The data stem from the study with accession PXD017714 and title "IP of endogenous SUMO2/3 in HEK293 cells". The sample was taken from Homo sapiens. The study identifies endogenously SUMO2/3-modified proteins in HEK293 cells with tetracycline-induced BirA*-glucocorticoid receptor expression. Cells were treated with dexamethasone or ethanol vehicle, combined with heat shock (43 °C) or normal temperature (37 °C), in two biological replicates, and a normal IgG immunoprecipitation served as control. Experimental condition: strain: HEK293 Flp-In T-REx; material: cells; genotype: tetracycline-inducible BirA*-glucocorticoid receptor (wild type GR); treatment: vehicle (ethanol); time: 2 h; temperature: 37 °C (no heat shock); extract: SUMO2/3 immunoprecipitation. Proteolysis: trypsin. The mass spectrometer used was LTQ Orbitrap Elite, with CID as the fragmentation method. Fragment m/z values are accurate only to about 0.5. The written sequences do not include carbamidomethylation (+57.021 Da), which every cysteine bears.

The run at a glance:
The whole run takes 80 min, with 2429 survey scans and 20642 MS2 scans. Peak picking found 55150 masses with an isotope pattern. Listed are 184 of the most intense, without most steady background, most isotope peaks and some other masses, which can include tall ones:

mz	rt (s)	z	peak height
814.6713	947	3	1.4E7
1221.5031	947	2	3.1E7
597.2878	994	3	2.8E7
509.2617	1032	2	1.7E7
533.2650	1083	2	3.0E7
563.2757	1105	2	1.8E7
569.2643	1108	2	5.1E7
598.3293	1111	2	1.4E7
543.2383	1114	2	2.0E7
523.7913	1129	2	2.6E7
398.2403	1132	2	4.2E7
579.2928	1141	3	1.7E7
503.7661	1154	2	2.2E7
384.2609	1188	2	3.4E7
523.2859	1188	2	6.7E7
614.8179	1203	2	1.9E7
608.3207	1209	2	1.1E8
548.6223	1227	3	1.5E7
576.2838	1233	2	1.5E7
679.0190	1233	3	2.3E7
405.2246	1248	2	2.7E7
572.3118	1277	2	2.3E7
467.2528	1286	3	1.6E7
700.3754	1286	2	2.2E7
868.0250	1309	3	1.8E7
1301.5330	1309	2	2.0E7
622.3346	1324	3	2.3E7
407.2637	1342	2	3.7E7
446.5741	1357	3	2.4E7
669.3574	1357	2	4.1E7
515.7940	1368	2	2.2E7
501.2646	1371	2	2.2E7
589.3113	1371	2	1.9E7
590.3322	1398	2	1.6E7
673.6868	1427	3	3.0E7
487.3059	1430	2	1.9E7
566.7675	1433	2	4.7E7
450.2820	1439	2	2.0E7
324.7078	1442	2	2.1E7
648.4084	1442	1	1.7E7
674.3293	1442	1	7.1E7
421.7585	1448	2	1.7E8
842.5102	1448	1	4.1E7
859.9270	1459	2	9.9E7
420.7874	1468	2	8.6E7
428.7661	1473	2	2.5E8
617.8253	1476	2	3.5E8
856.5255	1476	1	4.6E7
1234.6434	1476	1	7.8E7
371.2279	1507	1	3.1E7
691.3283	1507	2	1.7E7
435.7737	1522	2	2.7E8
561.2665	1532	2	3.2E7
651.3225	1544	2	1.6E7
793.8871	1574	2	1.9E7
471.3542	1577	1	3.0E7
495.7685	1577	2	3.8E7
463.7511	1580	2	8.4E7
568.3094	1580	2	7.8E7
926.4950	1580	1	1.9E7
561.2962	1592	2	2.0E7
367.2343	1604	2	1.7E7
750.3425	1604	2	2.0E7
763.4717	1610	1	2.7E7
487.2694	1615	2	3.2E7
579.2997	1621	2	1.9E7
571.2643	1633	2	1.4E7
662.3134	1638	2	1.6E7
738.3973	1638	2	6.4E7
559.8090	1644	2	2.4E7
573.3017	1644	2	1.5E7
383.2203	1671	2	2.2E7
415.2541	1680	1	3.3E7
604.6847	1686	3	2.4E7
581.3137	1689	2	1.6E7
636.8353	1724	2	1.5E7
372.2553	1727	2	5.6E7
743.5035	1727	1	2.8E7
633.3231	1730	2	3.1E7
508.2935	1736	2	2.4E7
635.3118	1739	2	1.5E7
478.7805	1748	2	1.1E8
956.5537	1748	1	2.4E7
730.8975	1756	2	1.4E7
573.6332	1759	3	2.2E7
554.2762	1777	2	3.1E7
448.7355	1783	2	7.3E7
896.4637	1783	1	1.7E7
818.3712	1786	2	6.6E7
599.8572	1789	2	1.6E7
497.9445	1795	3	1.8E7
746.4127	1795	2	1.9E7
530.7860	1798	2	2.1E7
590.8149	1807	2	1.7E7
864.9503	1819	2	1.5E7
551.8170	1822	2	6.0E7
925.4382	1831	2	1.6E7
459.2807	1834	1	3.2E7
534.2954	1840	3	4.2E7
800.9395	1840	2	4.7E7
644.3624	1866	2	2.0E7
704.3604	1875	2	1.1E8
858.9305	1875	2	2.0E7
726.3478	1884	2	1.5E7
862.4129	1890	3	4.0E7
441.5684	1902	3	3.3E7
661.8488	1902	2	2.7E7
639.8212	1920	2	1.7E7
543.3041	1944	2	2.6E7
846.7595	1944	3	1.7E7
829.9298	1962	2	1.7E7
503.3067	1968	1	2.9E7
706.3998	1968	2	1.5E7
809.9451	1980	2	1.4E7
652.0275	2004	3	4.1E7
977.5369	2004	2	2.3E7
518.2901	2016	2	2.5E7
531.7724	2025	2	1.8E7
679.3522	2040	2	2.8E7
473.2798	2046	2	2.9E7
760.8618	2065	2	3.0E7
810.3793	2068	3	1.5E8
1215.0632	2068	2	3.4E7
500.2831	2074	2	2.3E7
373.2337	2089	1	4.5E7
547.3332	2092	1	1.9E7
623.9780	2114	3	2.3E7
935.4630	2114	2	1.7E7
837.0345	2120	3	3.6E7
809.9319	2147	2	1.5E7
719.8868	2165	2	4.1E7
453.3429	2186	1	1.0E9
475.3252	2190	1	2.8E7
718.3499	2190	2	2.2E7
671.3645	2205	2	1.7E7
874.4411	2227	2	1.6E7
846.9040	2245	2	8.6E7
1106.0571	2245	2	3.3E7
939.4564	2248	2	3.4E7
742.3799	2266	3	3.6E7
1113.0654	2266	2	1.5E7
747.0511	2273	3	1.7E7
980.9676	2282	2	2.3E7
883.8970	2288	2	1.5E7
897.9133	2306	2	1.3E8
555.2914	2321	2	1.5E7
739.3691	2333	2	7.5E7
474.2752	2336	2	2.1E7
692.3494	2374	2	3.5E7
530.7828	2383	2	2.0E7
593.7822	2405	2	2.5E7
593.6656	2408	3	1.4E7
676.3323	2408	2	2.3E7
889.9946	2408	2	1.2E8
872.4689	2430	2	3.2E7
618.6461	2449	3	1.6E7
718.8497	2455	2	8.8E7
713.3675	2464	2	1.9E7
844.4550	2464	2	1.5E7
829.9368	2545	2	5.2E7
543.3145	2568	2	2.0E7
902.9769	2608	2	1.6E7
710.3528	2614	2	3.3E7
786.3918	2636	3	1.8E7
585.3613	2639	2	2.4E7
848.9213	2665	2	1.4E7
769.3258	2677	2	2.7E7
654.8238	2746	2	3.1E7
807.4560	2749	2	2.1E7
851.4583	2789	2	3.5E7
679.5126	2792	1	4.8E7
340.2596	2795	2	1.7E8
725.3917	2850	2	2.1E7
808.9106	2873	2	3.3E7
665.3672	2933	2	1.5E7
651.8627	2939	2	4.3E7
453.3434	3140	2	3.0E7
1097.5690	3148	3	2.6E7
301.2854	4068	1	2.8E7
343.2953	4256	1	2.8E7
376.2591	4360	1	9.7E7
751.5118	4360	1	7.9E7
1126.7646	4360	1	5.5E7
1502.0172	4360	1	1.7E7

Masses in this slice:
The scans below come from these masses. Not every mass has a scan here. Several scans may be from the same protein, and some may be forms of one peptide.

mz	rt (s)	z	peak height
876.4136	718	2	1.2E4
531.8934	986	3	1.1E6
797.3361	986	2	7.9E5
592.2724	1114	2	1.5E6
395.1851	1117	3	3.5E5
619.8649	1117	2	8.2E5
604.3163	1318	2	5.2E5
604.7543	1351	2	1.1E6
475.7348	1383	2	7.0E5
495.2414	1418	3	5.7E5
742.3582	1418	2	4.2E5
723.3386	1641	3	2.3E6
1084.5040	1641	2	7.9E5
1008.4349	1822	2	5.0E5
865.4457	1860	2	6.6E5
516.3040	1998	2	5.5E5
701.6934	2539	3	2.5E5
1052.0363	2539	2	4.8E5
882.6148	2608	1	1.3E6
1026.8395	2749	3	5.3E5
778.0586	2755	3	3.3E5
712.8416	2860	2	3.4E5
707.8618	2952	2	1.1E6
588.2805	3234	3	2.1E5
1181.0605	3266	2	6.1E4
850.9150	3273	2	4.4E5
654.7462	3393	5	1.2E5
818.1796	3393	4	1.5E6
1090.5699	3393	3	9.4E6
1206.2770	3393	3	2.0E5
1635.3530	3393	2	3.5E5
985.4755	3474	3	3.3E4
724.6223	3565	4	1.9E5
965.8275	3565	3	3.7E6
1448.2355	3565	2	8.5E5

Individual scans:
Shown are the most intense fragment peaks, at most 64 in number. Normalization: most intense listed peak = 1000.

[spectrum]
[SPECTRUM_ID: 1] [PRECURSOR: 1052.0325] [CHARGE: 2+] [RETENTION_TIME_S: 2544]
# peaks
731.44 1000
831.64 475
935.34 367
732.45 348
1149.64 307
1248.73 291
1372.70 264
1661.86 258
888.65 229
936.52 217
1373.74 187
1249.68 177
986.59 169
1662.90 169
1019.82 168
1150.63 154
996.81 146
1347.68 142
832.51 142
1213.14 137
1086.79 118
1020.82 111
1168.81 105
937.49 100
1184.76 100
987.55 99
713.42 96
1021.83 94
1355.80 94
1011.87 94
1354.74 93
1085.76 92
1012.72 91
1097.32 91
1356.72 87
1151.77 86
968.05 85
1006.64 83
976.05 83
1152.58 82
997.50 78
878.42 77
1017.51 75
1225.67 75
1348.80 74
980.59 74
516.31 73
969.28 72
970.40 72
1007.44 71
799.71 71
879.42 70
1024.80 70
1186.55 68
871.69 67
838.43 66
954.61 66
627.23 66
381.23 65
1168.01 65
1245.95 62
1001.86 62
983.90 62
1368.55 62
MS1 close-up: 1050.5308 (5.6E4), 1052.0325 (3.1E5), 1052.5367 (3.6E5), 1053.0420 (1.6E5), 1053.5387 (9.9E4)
Candidate: ITINPGCVVVDGM(ox)PPGVSFK
Conf.: 0.90
Source protein: General transcription factor II-I (GTF2I, P78347)
What each peak is: y7 = 731.44 | y16++ = 831.64 | y9 = 935.34 | y7 13C = 732.45 | y11 = 1149.64 | y12 = 1248.73 | b13 = 1372.70 | y16 = 1661.86 | y17++ = 888.65 | b13 13C = 1373.74 | y12 13C = 1249.68 | y19-H2O++ = 986.59 | y16 13C = 1662.90 | y13 = 1347.68 | b11 = 1168.81 | y7-H2O = 713.42 | b13-NH3 = 1355.80 | b13-H2O = 1354.74 | b13-NH3 13C = 1356.72 | y8 = 878.42 | b12 = 1225.67 | y13 13C = 1348.80 | b8-NH3 = 838.43 | b9 = 954.61 | y3 = 381.23

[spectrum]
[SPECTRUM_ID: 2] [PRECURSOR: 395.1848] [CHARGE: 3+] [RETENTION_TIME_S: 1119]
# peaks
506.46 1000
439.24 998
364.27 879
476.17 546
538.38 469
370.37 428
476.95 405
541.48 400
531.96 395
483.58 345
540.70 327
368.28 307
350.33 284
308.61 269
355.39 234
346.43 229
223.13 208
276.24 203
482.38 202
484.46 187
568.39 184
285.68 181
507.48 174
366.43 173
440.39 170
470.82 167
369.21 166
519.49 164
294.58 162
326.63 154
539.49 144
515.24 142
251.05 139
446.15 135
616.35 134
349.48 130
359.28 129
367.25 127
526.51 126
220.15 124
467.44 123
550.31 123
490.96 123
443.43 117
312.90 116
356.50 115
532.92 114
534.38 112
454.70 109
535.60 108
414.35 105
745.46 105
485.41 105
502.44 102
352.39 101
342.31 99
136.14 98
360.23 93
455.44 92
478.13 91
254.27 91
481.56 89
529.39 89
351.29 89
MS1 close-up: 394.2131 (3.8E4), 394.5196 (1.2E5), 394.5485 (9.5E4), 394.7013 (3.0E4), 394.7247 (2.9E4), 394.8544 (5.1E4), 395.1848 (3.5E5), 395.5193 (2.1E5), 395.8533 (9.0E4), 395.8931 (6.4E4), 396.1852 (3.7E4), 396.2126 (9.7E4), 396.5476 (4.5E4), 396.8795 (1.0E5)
Candidate: THEFTEYTR
Conf.: 0.99
Source protein: Zinc finger protein 711 (ZNF711, Q9Y462)
What each peak is: y3 = 439.24 | b6-H2O++ = 364.27 | b3 = 368.28 | y2 = 276.24 | y4 = 568.39 | y3 13C = 440.39 | b4 = 515.24 | b5 = 616.35 | b7++ = 454.70 | b6 = 745.46 | immonium Y = 136.14

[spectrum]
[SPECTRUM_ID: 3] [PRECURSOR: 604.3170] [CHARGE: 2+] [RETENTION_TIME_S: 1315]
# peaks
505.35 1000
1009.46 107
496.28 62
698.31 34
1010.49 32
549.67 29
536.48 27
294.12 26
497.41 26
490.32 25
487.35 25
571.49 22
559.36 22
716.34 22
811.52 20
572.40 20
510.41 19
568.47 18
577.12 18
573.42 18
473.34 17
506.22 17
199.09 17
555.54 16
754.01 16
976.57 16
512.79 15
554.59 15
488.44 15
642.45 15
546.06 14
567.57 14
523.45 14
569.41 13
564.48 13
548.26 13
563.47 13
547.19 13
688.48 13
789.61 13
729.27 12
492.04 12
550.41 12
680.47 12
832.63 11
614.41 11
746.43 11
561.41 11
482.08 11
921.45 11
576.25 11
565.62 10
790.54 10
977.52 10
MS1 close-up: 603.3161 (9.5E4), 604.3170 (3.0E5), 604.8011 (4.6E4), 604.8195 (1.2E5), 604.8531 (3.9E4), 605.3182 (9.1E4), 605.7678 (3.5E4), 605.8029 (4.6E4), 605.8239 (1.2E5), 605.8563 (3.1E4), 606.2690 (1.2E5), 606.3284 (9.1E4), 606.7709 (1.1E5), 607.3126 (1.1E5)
Candidate: VVPTLSTTDM(ox)K
Conf.: 0.99
Source protein: Nuclear factor related to kappa-B-binding protein (NFRKB, Q6P4R8)
What each peak is: y9++ = 505.35 | y9 = 1009.46 | y9-H2O++ = 496.28 | y9 13C = 1010.49 | y2 = 294.12 | y7 = 811.52

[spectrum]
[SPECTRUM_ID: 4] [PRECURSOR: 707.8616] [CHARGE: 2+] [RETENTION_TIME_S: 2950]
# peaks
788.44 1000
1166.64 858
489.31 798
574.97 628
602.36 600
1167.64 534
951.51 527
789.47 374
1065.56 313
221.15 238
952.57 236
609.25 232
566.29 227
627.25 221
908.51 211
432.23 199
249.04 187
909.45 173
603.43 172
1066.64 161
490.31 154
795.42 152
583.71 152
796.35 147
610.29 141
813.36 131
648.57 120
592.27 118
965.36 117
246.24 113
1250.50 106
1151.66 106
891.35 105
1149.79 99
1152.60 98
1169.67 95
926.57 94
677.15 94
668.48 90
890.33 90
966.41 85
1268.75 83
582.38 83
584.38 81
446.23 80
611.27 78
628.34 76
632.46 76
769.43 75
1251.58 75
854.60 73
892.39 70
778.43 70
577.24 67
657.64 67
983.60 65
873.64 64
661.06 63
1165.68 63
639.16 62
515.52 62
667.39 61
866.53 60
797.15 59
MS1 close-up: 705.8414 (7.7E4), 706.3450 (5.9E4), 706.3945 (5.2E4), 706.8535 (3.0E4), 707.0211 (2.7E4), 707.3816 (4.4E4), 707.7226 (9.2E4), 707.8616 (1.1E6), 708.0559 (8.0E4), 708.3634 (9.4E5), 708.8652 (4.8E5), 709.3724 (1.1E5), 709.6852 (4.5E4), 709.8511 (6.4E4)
Candidate: TFTNYWIGWVK
Conf.: 0.99
What each peak is: y6 = 788.44 | y9 = 1166.64 | y4 = 489.31 | y9-H2O++ = 574.97 | y5 = 602.36 | y9 13C = 1167.64 | y7 = 951.51 | y6 13C = 789.47 | y8 = 1065.56 | a2 = 221.15 | y7 13C = 952.57 | b5-H2O = 609.25 | b5 = 627.25 | b7-H2O = 908.51 | y3 = 432.23 | b2 = 249.04 | y5 13C = 603.43 | y8 13C = 1066.64 | y4 13C = 490.31 | b6-H2O = 795.42 | y9++ = 583.71 | b6 = 813.36 | b8-H2O = 965.36 | y2 = 246.24 | b9 = 1169.67 | b7 = 926.57 | b10 = 1268.75 | b4-H2O = 446.23 | b5 13C = 628.34 | b8 = 983.60

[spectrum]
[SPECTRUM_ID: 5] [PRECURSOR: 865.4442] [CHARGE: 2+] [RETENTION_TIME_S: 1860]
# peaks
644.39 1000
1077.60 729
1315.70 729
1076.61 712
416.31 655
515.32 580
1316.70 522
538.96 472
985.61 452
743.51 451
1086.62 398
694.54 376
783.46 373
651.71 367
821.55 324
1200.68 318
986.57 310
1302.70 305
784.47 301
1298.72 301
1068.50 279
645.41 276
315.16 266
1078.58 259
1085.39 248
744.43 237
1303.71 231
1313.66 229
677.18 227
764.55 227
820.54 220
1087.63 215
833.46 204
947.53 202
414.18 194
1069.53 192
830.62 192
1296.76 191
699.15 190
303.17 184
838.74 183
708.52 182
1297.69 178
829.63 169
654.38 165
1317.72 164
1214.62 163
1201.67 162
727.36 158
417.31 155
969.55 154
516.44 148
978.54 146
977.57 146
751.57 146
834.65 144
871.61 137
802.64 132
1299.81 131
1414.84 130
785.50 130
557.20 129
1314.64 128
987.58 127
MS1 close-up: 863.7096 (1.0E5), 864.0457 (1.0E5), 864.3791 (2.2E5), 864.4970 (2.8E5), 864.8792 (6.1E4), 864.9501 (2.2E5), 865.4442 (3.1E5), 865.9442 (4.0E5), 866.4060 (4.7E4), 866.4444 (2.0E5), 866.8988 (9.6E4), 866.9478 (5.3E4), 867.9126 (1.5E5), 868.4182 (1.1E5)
Candidate: SNLVDNTNQVEVLQR isolated at M+1
Conf.: 0.85
Source protein: ATP-dependent RNA helicase DDX19A (DDX19A, Q9NUU7) (or a close relative)
What each peak is: y5 = 644.39 | y11 = 1315.70 | y3 = 416.31 | y4 = 515.32 | y11 13C = 1316.70 | y8 = 985.61 | y6 = 743.51 | y9 = 1086.62 | y14++ = 821.55 | y10 = 1200.68 | y11-NH3 = 1298.72 | b10-NH3 = 1068.50 | y5 13C = 645.41 | b3 = 315.16 | b12 = 1313.66 | y13++ = 764.55 | y9 13C = 1087.63 | b4 = 414.18 | b10-NH3 13C = 1069.53 | y2 = 303.17 | b11 = 1214.62 | y10 13C = 1201.67 | b7-NH3 = 727.36 | y3 13C = 417.31 | b9-NH3 = 969.55 | y4 13C = 516.44 | y7 = 871.61 | y11-NH3 13C = 1299.81 | y12 = 1414.84 | b12 13C = 1314.64

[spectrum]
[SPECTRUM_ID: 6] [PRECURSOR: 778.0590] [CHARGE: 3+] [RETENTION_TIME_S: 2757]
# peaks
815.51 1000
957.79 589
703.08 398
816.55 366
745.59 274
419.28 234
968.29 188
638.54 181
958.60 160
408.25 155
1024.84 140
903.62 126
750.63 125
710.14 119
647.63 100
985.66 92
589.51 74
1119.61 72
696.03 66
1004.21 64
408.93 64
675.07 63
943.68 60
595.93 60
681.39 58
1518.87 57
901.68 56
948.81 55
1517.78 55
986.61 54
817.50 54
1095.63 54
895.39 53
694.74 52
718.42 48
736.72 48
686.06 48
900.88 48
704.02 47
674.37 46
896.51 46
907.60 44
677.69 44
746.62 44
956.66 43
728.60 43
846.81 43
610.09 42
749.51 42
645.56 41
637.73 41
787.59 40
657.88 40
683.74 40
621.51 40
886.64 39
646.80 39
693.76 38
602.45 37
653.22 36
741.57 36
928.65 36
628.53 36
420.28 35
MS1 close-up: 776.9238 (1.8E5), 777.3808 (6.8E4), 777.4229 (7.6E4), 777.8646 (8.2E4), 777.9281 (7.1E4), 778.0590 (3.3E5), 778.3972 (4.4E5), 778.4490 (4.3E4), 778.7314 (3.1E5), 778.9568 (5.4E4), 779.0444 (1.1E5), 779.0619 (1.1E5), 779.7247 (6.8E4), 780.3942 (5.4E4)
Candidate: FQSHVEDLYVEGLPEGIPFR
Conf.: 0.99
Source protein: General transcription factor II-I (GTF2I, P78347)
What each peak is: y7 = 815.51 | b17++ = 957.79 | b12++ = 703.08 | y7 13C = 816.55 | y13++ = 745.59 | y3 = 419.28 | y7++ = 408.25 | b13-H2O++ = 750.63 | y9 = 985.66 | y5 = 589.51 | b9 = 1119.61 | b13 13C = 1518.87 | b13 = 1517.78 | y9 13C = 986.61 | y6 = 718.42 | b11++ = 674.37 | b8 = 956.66 | b10++ = 610.09 | y8 = 928.65 | y3 13C = 420.28

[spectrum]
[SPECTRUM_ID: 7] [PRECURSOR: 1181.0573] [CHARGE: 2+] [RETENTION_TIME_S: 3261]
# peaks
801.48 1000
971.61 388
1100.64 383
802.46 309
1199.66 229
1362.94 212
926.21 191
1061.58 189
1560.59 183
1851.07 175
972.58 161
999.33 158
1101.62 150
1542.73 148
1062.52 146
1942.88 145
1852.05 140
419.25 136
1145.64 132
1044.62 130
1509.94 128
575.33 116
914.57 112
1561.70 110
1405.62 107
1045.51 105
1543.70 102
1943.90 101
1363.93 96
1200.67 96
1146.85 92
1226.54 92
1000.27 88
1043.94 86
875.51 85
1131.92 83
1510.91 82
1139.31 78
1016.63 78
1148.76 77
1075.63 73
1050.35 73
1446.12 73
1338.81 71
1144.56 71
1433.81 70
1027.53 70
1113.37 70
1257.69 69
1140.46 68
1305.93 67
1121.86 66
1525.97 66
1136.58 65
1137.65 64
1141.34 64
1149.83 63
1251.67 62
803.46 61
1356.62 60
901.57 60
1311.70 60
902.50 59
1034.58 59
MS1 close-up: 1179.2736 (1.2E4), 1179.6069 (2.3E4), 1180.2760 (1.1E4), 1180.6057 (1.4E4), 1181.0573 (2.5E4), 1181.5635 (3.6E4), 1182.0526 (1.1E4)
Candidate: FESFPEDFYVEGLPEGVPFR
Conf.: 0.99
Source protein: General transcription factor II-I (GTF2I, P78347)
What each peak is: y7 = 801.48 | y9 = 971.61 | y10 = 1100.64 | y7 13C = 802.46 | y11 = 1199.66 | y12 = 1362.94 | y16++ = 926.21 | b13 = 1560.59 | y16 = 1851.07 | y9 13C = 972.58 | b8 = 999.33 | y10 13C = 1101.62 | b13-H2O = 1542.73 | b17 = 1942.88 | y16 13C = 1852.05 | y3 = 419.25 | y13 = 1509.94 | y5 = 575.33 | y8 = 914.57 | b13 13C = 1561.70 | b13-H2O 13C = 1543.70 | b17 13C = 1943.90 | y12 13C = 1363.93 | y11 13C = 1200.67 | b8 13C = 1000.27 | y13 13C = 1510.91 | b9-H2O = 1144.56

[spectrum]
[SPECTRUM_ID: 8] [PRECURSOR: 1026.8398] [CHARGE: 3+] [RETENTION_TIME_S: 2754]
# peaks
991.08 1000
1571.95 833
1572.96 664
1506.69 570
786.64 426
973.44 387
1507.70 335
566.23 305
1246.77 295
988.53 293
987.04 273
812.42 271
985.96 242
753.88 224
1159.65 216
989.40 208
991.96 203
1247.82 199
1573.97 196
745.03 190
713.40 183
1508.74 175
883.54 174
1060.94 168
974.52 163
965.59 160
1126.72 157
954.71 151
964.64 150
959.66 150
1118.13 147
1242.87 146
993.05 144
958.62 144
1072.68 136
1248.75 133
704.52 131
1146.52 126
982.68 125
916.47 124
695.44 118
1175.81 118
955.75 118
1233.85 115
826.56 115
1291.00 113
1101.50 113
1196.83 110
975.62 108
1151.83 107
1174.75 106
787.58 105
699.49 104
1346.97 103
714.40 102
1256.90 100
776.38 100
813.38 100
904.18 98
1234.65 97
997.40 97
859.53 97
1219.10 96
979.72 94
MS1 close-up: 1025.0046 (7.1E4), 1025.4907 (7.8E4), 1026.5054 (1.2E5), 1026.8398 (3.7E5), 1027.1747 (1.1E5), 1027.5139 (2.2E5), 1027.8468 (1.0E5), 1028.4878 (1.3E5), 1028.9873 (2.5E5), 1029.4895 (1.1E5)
Candidate: RDCGCKPCICTVPEVSSVFIFPPKPK
Conf.: 0.90
What each peak is: y14 = 1571.95 | y14 13C = 1572.96 | y14++ = 786.64 | y8 = 973.44 | y5 = 566.23 | y11 = 1246.77 | y10 = 1159.65 | y11 13C = 1247.82 | y6 = 713.40 | y8 13C = 974.52 | b19-H2O++ = 1118.13 | y9 = 1072.68 | y6-H2O = 695.44 | y7 = 826.56 | y20++ = 1151.83 | b20-H2O++ = 1174.75 | y6 13C = 714.40

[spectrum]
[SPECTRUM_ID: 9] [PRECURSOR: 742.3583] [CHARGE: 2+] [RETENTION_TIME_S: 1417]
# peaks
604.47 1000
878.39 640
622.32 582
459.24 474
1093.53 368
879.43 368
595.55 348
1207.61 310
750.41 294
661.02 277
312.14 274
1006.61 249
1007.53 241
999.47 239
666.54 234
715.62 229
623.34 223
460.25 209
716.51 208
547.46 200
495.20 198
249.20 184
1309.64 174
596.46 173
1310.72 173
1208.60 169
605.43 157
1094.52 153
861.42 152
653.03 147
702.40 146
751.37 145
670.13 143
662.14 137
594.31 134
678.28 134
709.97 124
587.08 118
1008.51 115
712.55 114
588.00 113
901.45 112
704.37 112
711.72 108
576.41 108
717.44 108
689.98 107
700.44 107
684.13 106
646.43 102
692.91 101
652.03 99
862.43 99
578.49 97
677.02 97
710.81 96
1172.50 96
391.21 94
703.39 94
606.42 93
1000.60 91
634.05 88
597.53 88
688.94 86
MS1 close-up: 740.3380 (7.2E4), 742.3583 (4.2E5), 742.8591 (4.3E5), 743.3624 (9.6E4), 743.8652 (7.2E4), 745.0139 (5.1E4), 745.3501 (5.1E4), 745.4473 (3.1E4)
Candidate: YLNSQQQYFHR
Conf.: 0.99
Source protein: Nuclear factor related to kappa-B-binding protein (NFRKB, Q6P4R8)
What each peak is: y9++ = 604.47 | y6 = 878.39 | y4 = 622.32 | y3 = 459.24 | y8 = 1093.53 | y6 13C = 879.43 | y9 = 1207.61 | y5 = 750.41 | y10++ = 661.02 | y2 = 312.14 | y7 = 1006.61 | y4 13C = 623.34 | y8++ = 547.46 | a2 = 249.20 | b10 = 1309.64 | b10 13C = 1310.72 | y9 13C = 1208.60 | y8 13C = 1094.52 | y6-NH3 = 861.42 | y5 13C = 751.37 | b9 = 1172.50 | b3 = 391.21

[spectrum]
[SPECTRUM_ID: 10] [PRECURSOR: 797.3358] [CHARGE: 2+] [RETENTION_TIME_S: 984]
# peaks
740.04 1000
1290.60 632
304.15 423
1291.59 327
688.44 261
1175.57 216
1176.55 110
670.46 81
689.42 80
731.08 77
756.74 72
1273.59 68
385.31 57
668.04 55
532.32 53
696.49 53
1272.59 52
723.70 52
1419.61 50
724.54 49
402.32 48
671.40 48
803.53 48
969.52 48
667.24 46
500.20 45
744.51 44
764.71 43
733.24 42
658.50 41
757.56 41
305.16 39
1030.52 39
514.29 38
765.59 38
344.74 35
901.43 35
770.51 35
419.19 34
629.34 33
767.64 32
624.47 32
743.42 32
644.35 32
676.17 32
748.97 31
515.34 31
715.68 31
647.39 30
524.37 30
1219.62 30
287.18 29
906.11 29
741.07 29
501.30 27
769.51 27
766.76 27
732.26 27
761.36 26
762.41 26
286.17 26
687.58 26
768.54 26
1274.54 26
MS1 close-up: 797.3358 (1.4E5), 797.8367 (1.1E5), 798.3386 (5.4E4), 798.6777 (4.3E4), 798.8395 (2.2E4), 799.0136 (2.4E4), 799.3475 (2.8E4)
Candidate: DSSQEEDDIRDER
Conf.: 0.95
Other candidates: DSSQEEDDRIDER, probability 0.05
Source protein: Zinc finger protein 711 (ZNF711, Q9Y462)
What each peak is for the first candidate: y12++ = 740.04 | b11 = 1290.60 | y2 = 304.15 | b11 13C = 1291.59 | y5 = 688.44 | b10 = 1175.57 | y9 = 1176.55 | y5-H2O = 670.46 | y5 13C = 689.42 | b11-NH3 = 1273.59 | y11++ = 696.49 | b11-H2O = 1272.59 | b12 = 1419.61 | y6 = 803.53 | y8-NH3 = 1030.52 | y7-NH3 = 901.43 | y3 = 419.19 | y8++ = 524.37 | y2-NH3 = 287.18 | y2-H2O = 286.17 | b11-NH3 13C = 1274.54

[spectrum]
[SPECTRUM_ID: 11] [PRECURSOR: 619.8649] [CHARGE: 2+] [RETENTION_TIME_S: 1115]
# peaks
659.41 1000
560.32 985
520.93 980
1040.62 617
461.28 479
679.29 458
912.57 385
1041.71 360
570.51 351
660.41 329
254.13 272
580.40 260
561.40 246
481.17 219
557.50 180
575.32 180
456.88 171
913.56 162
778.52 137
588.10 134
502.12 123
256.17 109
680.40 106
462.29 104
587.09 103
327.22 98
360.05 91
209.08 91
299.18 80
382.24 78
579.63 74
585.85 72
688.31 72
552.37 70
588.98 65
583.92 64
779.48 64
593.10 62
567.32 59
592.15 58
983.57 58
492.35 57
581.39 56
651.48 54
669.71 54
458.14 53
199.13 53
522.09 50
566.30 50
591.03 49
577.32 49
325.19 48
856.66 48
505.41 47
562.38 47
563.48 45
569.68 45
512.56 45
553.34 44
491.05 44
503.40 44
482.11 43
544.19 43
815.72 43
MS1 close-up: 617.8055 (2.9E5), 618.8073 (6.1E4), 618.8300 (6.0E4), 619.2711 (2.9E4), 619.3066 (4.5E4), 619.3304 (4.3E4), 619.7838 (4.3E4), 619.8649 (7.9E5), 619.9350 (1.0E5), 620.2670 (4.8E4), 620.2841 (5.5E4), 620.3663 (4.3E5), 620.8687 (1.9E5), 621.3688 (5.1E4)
Candidate: TPKPPLSTGGKR
Conf.: 0.70
Source protein: Protein PHTF2 (PHTF2, Q8N3S3), if the peptide is right
What each peak is: y10++ = 520.93 | y10 = 1040.62 | y9 = 912.57 | y10 13C = 1041.71 | y9++ = 456.88 | y9 13C = 913.56 | b3 = 327.22 | y3 or y7++ = 360.05 | a3 = 299.18 | b2 = 199.13 | b5-H2O = 503.40

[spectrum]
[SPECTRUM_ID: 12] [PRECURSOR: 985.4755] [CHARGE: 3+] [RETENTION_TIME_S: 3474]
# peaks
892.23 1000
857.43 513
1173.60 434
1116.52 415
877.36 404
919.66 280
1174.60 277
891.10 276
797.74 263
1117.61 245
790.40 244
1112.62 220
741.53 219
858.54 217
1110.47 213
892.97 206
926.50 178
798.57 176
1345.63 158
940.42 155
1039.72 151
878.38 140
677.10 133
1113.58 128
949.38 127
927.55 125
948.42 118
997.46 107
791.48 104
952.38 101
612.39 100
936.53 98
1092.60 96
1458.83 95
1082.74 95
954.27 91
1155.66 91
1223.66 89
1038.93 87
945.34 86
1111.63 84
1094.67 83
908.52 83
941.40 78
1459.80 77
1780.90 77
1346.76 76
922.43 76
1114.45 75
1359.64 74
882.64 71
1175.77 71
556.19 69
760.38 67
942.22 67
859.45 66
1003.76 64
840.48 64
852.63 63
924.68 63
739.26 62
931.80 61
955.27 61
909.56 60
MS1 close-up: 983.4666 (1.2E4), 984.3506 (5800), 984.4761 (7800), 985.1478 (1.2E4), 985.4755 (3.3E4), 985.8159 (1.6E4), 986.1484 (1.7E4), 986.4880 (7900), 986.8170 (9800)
Candidate: QPQSGEEAVALLEELWGPAASPDGSSATR isolated at M+1
Conf.: 0.90
Source protein: Zinc finger protein 444 (ZNF444, Q8N0Y2)
What each peak is: y13 = 1173.60 | y12 = 1116.52 | y9 = 877.36 | b17++ = 919.66 | y13 13C = 1174.60 | b16++ = 891.10 | y12 13C = 1117.61 | y8 = 790.40 | b14++ = 741.53 | b11 = 1110.47 | b9 = 926.50 | y9 13C = 878.38 | b13++ = 677.10 | b9 13C = 927.55 | y10 = 948.42 | b10 = 997.46 | y8 13C = 791.48 | b12++ = 612.39 | b11-H2O = 1092.60 | b21++ = 1082.74 | b12 = 1223.66 | b20++ = 1038.93 | b11 13C = 1111.63 | b16 = 1780.90 | y18++ = 922.43 | y14 = 1359.64 | b19++ = 1003.76 | b7-NH3 = 739.26

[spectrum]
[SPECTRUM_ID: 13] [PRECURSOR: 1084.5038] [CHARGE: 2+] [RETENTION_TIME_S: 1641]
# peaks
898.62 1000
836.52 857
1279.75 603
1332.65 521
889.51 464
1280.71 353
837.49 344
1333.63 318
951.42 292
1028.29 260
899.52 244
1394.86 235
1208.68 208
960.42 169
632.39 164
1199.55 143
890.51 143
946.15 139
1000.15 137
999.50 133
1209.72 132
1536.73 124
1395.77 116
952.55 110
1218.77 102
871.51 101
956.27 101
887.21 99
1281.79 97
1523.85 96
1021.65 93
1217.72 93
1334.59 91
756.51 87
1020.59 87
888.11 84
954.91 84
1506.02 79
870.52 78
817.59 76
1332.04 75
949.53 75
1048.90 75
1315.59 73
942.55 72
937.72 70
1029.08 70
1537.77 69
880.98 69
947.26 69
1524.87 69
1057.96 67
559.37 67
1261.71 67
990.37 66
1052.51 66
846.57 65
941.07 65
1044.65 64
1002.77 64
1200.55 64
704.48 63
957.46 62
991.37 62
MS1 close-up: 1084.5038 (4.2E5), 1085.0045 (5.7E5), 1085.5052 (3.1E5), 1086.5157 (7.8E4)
Candidate: IGSDGSQEDAKEDGFGSEVIK
Conf.: 0.99
Source protein: Zinc finger protein 711 (ZNF711, Q9Y462)
What each peak is: y17++ = 898.62 | y8 = 836.52 | y12 = 1279.75 | b13 = 1332.65 | b9 = 889.51 | y12 13C = 1280.71 | y8 13C = 837.49 | b13 13C = 1333.63 | y9 = 951.42 | y20++ = 1028.29 | y13 = 1394.86 | y11 = 1208.68 | b10 = 960.42 | y6 = 632.39 | b12-H2O = 1199.55 | b9 13C = 890.51 | y19++ = 999.50 | y11 13C = 1209.72 | b15 = 1536.73 | y13 13C = 1395.77 | y9 13C = 952.55 | b9-H2O = 871.51 | y18++ = 956.27 | y14 = 1523.85 | b12 = 1217.72 | b8-H2O = 756.51 | b13-NH3 = 1315.59 | b10-H2O = 942.55 | b15 13C = 1537.77 | y14 13C = 1524.87 | y12-H2O = 1261.71

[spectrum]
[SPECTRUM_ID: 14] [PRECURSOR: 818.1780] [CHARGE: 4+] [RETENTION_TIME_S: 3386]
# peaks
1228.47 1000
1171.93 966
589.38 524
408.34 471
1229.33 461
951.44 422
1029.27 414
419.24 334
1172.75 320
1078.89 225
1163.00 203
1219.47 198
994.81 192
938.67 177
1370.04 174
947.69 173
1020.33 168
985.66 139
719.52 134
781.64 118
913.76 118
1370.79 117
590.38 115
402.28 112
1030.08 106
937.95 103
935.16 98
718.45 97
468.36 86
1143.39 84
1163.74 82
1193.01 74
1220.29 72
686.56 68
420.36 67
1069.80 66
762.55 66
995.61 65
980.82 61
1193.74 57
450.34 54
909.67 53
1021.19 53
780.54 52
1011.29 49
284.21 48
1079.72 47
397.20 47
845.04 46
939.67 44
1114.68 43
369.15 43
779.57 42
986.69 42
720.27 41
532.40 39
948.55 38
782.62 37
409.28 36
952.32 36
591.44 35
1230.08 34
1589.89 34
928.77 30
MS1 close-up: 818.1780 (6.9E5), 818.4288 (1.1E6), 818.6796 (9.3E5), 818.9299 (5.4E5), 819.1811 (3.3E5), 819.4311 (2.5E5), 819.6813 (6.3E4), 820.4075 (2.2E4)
Compared with scan 6, the neutral mass is about 937.53 Da heavier. Shared peaks include that scan's y3, y5, y6, y7++ and y8. Shifted by that mass, divided by the ion's charge: scan 6's b10++ to 1078.89 (b19++ here), b11++ to 1143.39 (b20++ here), b12++ to 1171.93 (b21++ here).
Candidate: GPVTIPYPLFQSHVEDLYVEGLPEGIPFR
Conf.: 0.99
Source protein: General transcription factor II-I (GTF2I, P78347)
What each peak is: b22++ = 1228.47 | b21++ = 1171.93 | y5 = 589.38 | y7++ = 408.34 | y18++ or b18++ = 1029.27 | y3 = 419.24 | b19++ = 1078.89 | b21-H2O++ or b21-NH3++ = 1163.00 | b22-H2O++ = 1219.47 | b9 = 938.67 | b25++ = 1370.04 | b17++ = 947.69 | b18-H2O++ or y18-H2O++ = 1020.33 | y9 or y17++ = 985.66 | b13++ = 719.52 | y5 13C = 590.38 | y3-NH3 = 402.28 | y24+++ = 935.16 | y6 = 718.45 | b5 = 468.36 | b20++ = 1143.39 | y18+++ = 686.56 | y3 13C = 420.36 | b19-H2O++ = 1069.80 | b5-H2O = 450.34 | b9 13C = 939.67 | y10 = 1114.68 | y4 = 532.40 | y8 = 928.77

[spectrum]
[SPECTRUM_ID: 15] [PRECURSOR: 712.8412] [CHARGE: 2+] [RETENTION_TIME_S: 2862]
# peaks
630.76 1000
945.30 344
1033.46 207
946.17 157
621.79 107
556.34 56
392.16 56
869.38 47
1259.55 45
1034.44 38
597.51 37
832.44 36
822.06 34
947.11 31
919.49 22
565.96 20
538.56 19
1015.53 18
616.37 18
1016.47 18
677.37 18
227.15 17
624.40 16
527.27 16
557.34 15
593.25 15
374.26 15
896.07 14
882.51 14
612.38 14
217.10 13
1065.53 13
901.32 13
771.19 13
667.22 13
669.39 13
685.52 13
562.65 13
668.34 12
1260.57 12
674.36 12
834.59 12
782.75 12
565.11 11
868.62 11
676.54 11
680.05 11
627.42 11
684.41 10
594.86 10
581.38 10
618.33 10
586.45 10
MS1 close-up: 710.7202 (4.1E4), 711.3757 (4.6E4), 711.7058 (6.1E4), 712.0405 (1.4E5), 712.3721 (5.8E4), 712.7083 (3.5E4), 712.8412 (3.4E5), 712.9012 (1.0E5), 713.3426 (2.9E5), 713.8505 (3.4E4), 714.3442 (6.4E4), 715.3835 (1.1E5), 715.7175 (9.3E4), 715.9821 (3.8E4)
Candidate: VPYPVFESNPEF
Conf.: 0.99
Source protein: General transcription factor II-I (GTF2I, P78347)
What each peak is: b9 = 1033.46 | b5 = 556.34 | y3 = 392.16 | y7 = 869.38 | b11 = 1259.55 | b9 13C = 1034.44 | b7 = 832.44 | b8 = 919.49 | b5 13C = 557.34 | b11 13C = 1260.57

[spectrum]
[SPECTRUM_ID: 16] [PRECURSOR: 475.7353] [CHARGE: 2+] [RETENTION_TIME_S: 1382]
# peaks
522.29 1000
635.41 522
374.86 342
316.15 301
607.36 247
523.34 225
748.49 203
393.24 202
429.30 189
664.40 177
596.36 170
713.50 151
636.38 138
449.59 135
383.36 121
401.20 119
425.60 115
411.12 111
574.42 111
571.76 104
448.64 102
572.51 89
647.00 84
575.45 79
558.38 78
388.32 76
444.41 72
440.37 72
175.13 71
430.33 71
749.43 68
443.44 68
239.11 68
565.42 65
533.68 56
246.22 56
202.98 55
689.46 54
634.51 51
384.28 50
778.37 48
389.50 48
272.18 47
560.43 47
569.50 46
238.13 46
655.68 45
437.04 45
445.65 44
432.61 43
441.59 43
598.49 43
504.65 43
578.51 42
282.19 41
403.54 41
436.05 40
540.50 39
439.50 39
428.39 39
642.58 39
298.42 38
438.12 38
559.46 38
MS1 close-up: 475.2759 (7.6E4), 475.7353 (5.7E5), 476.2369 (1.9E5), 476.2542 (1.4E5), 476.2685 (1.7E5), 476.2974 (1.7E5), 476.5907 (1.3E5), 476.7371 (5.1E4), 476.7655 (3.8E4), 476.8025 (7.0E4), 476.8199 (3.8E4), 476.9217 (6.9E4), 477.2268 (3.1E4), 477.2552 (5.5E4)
Candidate: SDLLEM(ox)AR
Conf.: 0.99
Source protein: Nuclear factor related to kappa-B-binding protein (NFRKB, Q6P4R8)
What each peak is: y4 = 522.29 | y5 = 635.41 | y6++ = 374.86 | b3 = 316.15 | y4 13C = 523.34 | y6 = 748.49 | y3 = 393.24 | b4 = 429.30 | y5 13C = 636.38 | b5 = 558.38 | b4 13C = 430.33 | y6 13C = 749.43 | y2 = 246.22 | b5 13C = 559.46

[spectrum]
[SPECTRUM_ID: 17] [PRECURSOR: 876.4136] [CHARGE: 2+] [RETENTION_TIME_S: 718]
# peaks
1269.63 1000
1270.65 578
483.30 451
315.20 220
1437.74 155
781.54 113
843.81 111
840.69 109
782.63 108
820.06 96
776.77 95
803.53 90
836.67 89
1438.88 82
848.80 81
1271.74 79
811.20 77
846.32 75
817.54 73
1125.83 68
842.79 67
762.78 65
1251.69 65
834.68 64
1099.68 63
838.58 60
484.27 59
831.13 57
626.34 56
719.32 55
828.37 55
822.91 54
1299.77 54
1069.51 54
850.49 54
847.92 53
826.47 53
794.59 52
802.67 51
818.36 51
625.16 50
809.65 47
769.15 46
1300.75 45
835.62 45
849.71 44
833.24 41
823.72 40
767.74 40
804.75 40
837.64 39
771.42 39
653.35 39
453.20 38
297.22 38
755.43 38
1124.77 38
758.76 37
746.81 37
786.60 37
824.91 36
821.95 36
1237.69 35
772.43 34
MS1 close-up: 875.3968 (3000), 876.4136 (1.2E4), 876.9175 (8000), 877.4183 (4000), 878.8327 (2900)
Candidate: LSHDAESEREDPAPAK
Conf.: 0.99
Source protein: Ras-responsive element-binding protein 1 (RREB1, Q92766)
What each peak is: b11 = 1269.63 | b11 13C = 1270.65 | y5 = 483.30 | y3 = 315.20 | b13 = 1437.74 | y15++ = 820.06 | y14++ = 776.77 | b15++ = 803.53 | b13 13C = 1438.88 | b11-H2O = 1251.69 | y10 = 1099.68 | y5 13C = 484.27 | y12 = 1299.77 | y12 13C = 1300.75 | b6 = 653.35 | b4 = 453.20 | y3-H2O = 297.22

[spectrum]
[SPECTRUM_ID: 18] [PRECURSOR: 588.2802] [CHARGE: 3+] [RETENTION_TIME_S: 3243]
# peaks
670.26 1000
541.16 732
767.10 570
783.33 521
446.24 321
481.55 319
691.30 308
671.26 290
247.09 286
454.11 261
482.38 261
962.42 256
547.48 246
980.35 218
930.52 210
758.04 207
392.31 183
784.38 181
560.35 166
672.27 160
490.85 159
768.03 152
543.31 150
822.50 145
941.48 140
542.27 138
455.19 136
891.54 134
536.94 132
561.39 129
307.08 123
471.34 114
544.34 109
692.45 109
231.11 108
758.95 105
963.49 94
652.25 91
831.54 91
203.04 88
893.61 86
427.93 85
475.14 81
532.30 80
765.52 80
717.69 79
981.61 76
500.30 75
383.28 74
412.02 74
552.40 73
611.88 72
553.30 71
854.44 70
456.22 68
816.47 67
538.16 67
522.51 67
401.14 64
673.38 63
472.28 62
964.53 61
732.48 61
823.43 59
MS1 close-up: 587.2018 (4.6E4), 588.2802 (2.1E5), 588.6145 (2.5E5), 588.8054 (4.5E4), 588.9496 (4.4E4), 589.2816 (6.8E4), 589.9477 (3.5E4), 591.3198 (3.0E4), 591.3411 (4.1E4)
Candidate: MVVTFLMSALESM(ox)CK
Conf.: 0.99
Source protein: General transcription factor II-I (GTF2I, P78347)
What each peak is: y5 = 670.26 | y4 = 541.16 | y13++ = 767.10 | y6 = 783.33 | b8-H2O++ = 446.24 | b6 = 691.30 | y5 13C = 671.26 | y3 = 454.11 | b9-H2O = 962.42 | b10++ = 547.48 | b9 = 980.35 | y6++ = 392.31 | y6 13C = 784.38 | b5-H2O = 560.35 | b9++ = 490.85 | b7 = 822.50 | y8 = 941.48 | y4 13C = 542.27 | y9++ = 536.94 | y2 = 307.08 | y8++ = 471.34 | b6 13C = 692.45 | b2 = 231.11 | b9-H2O 13C = 963.49 | y5-H2O = 652.25 | a2 = 203.04 | y7++ = 427.93 | b11++ = 611.88 | y7 = 854.44 | y14++ = 816.47 | b7 13C = 823.43

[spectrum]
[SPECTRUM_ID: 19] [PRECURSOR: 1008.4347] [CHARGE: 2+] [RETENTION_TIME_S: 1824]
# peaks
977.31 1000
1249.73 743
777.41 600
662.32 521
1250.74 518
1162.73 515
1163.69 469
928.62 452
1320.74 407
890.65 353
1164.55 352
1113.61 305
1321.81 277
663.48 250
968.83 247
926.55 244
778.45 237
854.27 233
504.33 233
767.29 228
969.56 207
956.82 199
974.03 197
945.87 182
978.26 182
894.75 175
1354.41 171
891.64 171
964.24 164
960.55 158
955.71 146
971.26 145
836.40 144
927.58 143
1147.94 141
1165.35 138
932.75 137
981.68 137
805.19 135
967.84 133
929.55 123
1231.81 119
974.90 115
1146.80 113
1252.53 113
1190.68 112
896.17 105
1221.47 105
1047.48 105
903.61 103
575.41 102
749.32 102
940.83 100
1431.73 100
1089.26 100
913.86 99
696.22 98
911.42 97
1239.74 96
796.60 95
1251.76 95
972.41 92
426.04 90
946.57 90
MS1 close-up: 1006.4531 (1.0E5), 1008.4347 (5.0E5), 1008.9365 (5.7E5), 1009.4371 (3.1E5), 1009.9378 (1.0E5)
Candidate: YEDCQASGNTLDSALESR
Conf.: 0.99
Source protein: Zinc finger protein 711 (ZNF711, Q9Y462)
What each peak is: y12 = 1249.73 | y7 = 777.41 | y6 = 662.32 | y12 13C = 1250.74 | y11 = 1162.73 | y11 13C = 1163.69 | y13 = 1320.74 | y8 = 890.65 | y13 13C = 1321.81 | y6 13C = 663.48 | y7 13C = 778.45 | b7 = 854.27 | y4 = 504.33 | b6 = 767.29 | b12 = 1354.41 | y8 13C = 891.64 | b7-H2O = 836.40 | y15++ = 805.19 | b11-H2O = 1221.47 | y5 = 575.41 | b6-H2O = 749.32 | y14-NH3 = 1431.73 | b5 = 696.22 | b8 = 911.42 | b11 = 1239.74

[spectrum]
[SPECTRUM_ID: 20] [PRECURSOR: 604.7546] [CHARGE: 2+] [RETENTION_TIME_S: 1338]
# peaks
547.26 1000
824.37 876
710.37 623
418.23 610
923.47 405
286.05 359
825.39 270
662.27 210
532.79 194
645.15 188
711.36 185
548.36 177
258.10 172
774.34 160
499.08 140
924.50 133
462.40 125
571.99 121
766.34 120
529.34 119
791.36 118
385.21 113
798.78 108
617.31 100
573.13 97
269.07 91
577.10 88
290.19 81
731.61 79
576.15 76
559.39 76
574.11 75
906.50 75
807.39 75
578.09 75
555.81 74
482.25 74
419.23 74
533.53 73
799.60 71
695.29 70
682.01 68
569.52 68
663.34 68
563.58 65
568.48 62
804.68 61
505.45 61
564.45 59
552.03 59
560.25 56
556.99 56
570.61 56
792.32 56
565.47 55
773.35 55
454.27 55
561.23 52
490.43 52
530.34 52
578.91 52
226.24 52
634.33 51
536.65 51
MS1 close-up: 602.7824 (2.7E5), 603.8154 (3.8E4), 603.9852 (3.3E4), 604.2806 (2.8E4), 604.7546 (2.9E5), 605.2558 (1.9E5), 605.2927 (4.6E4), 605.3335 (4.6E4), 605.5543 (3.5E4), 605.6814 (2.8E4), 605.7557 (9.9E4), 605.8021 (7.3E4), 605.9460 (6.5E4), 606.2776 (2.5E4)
Candidate: MDYHEDDKR
Conf.: 0.95
Source protein: Anoctamin-1 (ANO1, Q5XXA6)
What each peak is: b4 = 547.26 | y3 = 418.23 | y5 = 662.27 | b4 13C = 548.36 | b6 = 791.36 | y3 13C = 419.23 | y5 13C = 663.34 | b6 13C = 792.32 | b6-H2O = 773.35

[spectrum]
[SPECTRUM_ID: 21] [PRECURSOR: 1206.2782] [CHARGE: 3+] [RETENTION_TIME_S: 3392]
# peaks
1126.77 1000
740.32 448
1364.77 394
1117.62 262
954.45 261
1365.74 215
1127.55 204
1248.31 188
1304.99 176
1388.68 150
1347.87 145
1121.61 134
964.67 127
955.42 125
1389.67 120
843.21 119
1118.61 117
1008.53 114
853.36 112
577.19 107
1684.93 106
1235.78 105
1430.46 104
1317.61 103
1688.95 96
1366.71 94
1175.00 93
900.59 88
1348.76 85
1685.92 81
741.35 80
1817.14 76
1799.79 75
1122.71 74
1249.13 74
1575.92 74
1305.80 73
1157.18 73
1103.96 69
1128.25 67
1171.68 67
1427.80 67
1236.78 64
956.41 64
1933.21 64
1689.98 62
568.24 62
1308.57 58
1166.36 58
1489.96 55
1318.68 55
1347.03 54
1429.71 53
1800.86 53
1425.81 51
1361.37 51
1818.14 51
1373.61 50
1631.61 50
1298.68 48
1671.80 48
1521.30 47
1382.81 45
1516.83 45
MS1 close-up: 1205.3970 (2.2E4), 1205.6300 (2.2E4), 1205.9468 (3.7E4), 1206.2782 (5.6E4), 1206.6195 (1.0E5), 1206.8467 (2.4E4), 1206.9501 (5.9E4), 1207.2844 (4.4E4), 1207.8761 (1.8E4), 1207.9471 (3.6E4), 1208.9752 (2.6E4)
Candidate: QILLGIQELLNEPNIQDPAQAEAYTIYCQNR isolated at M+1
Conf.: 0.80
Source protein: SUMO-conjugating enzyme UBC9 (UBE2I, P63279), if the peptide is right
What each peak is: y19++ = 1126.77 | y5 = 740.32 | b12 = 1364.77 | y8 or y19-H2O++ = 1117.62 | y7 = 954.45 | b12 13C = 1365.74 | y21++ = 1248.31 | y22++ = 1304.99 | y11 = 1388.68 | b10 = 1121.61 | y16++ = 964.67 | y7 13C = 955.42 | y11 13C = 1389.67 | y14++ = 843.21 | b9 = 1008.53 | y6 = 853.36 | y4 = 577.19 | y14 = 1684.93 | b11 = 1235.78 | y10 = 1317.61 | b15 = 1688.95 | y15++ = 900.59 | y14 13C = 1685.92 | y5 13C = 741.35 | b16 = 1817.14 | y15 = 1799.79 | b10 13C = 1122.71 | b14 = 1575.92 | b11 13C = 1236.78 | b15 13C = 1689.98 | y25++ = 1489.96 | y10 13C = 1318.68 | b26-H2O++ = 1429.71 | y15 13C = 1800.86 | y24++ = 1425.81 | y23++ = 1361.37 | b16 13C = 1818.14 | y12 = 1516.83

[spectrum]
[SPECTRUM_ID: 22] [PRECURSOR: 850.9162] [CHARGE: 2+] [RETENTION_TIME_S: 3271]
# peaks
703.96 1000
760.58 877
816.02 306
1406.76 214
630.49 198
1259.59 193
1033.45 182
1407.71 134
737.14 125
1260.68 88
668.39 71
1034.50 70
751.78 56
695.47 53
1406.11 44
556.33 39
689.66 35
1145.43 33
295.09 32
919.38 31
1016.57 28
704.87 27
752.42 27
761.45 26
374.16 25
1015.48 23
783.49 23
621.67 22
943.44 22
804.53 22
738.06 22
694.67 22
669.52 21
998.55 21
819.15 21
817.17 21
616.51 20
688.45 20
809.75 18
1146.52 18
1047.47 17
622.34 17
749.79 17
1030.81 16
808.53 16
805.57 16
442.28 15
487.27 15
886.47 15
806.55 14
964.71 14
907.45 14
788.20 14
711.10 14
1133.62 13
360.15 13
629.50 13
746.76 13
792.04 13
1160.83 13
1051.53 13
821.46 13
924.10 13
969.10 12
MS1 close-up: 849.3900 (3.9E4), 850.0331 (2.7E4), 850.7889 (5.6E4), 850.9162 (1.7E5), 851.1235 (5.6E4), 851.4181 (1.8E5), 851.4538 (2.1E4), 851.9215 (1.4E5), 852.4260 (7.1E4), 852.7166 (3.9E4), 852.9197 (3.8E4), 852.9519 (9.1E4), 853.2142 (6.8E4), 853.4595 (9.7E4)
Relative to scan 15, this peptide measures about 276.15 Da heavier. The peaks in common include that scan's b5, b8, b9 and b11. Shifted by that mass: that scan's y3 to 668.39 (y5 here), y7 to 1145.43 (y9 here).
Candidate: VPYPVFESNPEFLY
Conf.: 0.90
Source protein: General transcription factor II-I (GTF2I, P78347)
What each peak is: b12 = 1406.76 | b11 = 1259.59 | b9 = 1033.45 | b12 13C = 1407.71 | b11 13C = 1260.68 | y5 = 668.39 | b9 13C = 1034.50 | b5 = 556.33 | y9 = 1145.43 | y2 = 295.09 | b8 = 919.38 | b9-NH3 = 1016.57 | b9-H2O = 1015.48 | a7 = 804.53 | y5 13C = 669.52 | y8 = 998.55 | y9 13C = 1146.52

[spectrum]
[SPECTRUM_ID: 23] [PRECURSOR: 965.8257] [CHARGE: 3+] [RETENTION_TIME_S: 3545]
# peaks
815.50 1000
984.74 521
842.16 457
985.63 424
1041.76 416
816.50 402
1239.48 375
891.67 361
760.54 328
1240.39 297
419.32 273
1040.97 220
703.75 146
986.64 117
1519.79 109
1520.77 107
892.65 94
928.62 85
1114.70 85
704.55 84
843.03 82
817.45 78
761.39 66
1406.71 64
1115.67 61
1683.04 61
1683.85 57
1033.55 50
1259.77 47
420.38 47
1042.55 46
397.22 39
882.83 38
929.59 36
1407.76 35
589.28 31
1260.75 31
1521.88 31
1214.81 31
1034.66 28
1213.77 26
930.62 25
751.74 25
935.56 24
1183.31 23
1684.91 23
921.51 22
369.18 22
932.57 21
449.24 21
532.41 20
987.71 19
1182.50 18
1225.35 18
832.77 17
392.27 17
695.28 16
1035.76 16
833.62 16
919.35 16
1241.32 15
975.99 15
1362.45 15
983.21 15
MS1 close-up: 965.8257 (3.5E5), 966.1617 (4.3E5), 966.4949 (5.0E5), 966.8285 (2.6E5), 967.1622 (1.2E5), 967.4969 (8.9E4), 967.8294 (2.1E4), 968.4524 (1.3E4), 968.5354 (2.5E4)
Candidate: VPYPVFESNPEFLYVEGLPEGIPFR
Conf.: 0.99
Source protein: General transcription factor II-I (GTF2I, P78347)
What each peak is: y7 = 815.50 | b17++ = 984.74 | b14++ = 842.16 | y9 = 985.63 | y7 13C = 816.50 | b22++ = 1239.48 | b15++ = 891.67 | b13++ = 760.54 | y3 = 419.32 | b18++ = 1040.97 | b12++ = 703.75 | y9 13C = 986.64 | b13 = 1519.79 | b13 13C = 1520.77 | y8 = 928.62 | y10 = 1114.70 | b12 = 1406.71 | y10 13C = 1115.67 | b14 = 1683.04 | b14 13C = 1683.85 | b9 = 1033.55 | y3 13C = 420.38 | y8 13C = 929.59 | b12 13C = 1407.76 | y5 = 589.28 | b9 13C = 1034.66 | y11 = 1213.77 | y4 = 532.41

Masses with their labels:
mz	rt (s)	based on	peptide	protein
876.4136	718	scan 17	LSHDAESEREDPAPAK	RREB1
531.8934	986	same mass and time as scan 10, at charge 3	DSSQEEDDIRDER	ZNF711
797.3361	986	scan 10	DSSQEEDDIRDER	ZNF711
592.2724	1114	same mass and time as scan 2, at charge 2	THEFTEYTR	ZNF711
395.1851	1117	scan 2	THEFTEYTR	ZNF711
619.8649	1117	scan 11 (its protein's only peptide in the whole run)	TPKPPLSTGGKR (uncertain)	PHTF2, if the peptide is right (rests on one peptide)
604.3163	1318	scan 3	VVPTLSTTDM(ox)K	NFRKB
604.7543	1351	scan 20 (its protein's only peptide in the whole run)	MDYHEDDKR	ANO1 (rests on one peptide)
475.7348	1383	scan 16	SDLLEM(ox)AR	NFRKB
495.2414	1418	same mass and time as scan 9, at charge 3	YLNSQQQYFHR	NFRKB
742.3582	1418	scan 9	YLNSQQQYFHR	NFRKB
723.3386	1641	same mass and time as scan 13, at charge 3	IGSDGSQEDAKEDGFGSEVIK	ZNF711
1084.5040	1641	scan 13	IGSDGSQEDAKEDGFGSEVIK	ZNF711
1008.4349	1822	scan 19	YEDCQASGNTLDSALESR	ZNF711
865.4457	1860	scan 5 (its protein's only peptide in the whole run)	SNLVDNTNQVEVLQR isolated at M+1	DDX19A (or a close relative) (rests on one peptide)
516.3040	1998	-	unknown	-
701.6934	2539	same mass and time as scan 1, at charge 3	ITINPGCVVVDGM(ox)PPGVSFK	GTF2I
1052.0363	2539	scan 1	ITINPGCVVVDGM(ox)PPGVSFK	GTF2I
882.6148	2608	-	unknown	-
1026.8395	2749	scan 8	RDCGCKPCICTVPEVSSVFIFPPKPK	-
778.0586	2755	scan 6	FQSHVEDLYVEGLPEGIPFR	GTF2I
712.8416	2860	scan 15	VPYPVFESNPEF	GTF2I
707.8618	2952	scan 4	TFTNYWIGWVK	-
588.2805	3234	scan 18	MVVTFLMSALESM(ox)CK	GTF2I
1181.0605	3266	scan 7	FESFPEDFYVEGLPEGVPFR	GTF2I
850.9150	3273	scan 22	VPYPVFESNPEFLY	GTF2I
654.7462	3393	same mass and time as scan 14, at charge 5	GPVTIPYPLFQSHVEDLYVEGLPEGIPFR	GTF2I
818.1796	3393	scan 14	GPVTIPYPLFQSHVEDLYVEGLPEGIPFR	GTF2I
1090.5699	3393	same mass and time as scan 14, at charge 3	GPVTIPYPLFQSHVEDLYVEGLPEGIPFR	GTF2I
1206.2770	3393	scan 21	QILLGIQELLNEPNIQDPAQAEAYTIYCQNR isolated at M+1 (uncertain)	UBE2I, if the peptide is right
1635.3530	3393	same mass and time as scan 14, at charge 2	GPVTIPYPLFQSHVEDLYVEGLPEGIPFR	GTF2I
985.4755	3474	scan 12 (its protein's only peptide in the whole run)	QPQSGEEAVALLEELWGPAASPDGSSATR isolated at M+1	ZNF444 (rests on one peptide)
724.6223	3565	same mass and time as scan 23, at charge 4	VPYPVFESNPEFLYVEGLPEGIPFR	GTF2I
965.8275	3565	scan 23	VPYPVFESNPEFLYVEGLPEGIPFR	GTF2I
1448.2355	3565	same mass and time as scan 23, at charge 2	VPYPVFESNPEFLYVEGLPEGIPFR	GTF2I

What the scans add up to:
- Scans 1, 6, 7, 14, 15, 18, 22 and 23: 8 peptides of General transcription factor II-I (GTF2I, P78347). These scans cover residues 21-35, 381-409, 595-619, 762-781 and 897-916 of its 998 residues.
- Scans 2, 10, 13 and 19: 4 peptides of Zinc finger protein 711 (ZNF711, Q9Y462). These scans cover residues 225-245, 297-309, 315-332 and 445-453 of its 761 residues.
- Scans 3, 9 and 16: 3 peptides of Nuclear factor related to kappa-B-binding protein (NFRKB, Q6P4R8). These scans cover residues 135-145, 155-162 and 235-245 of its 1299 residues.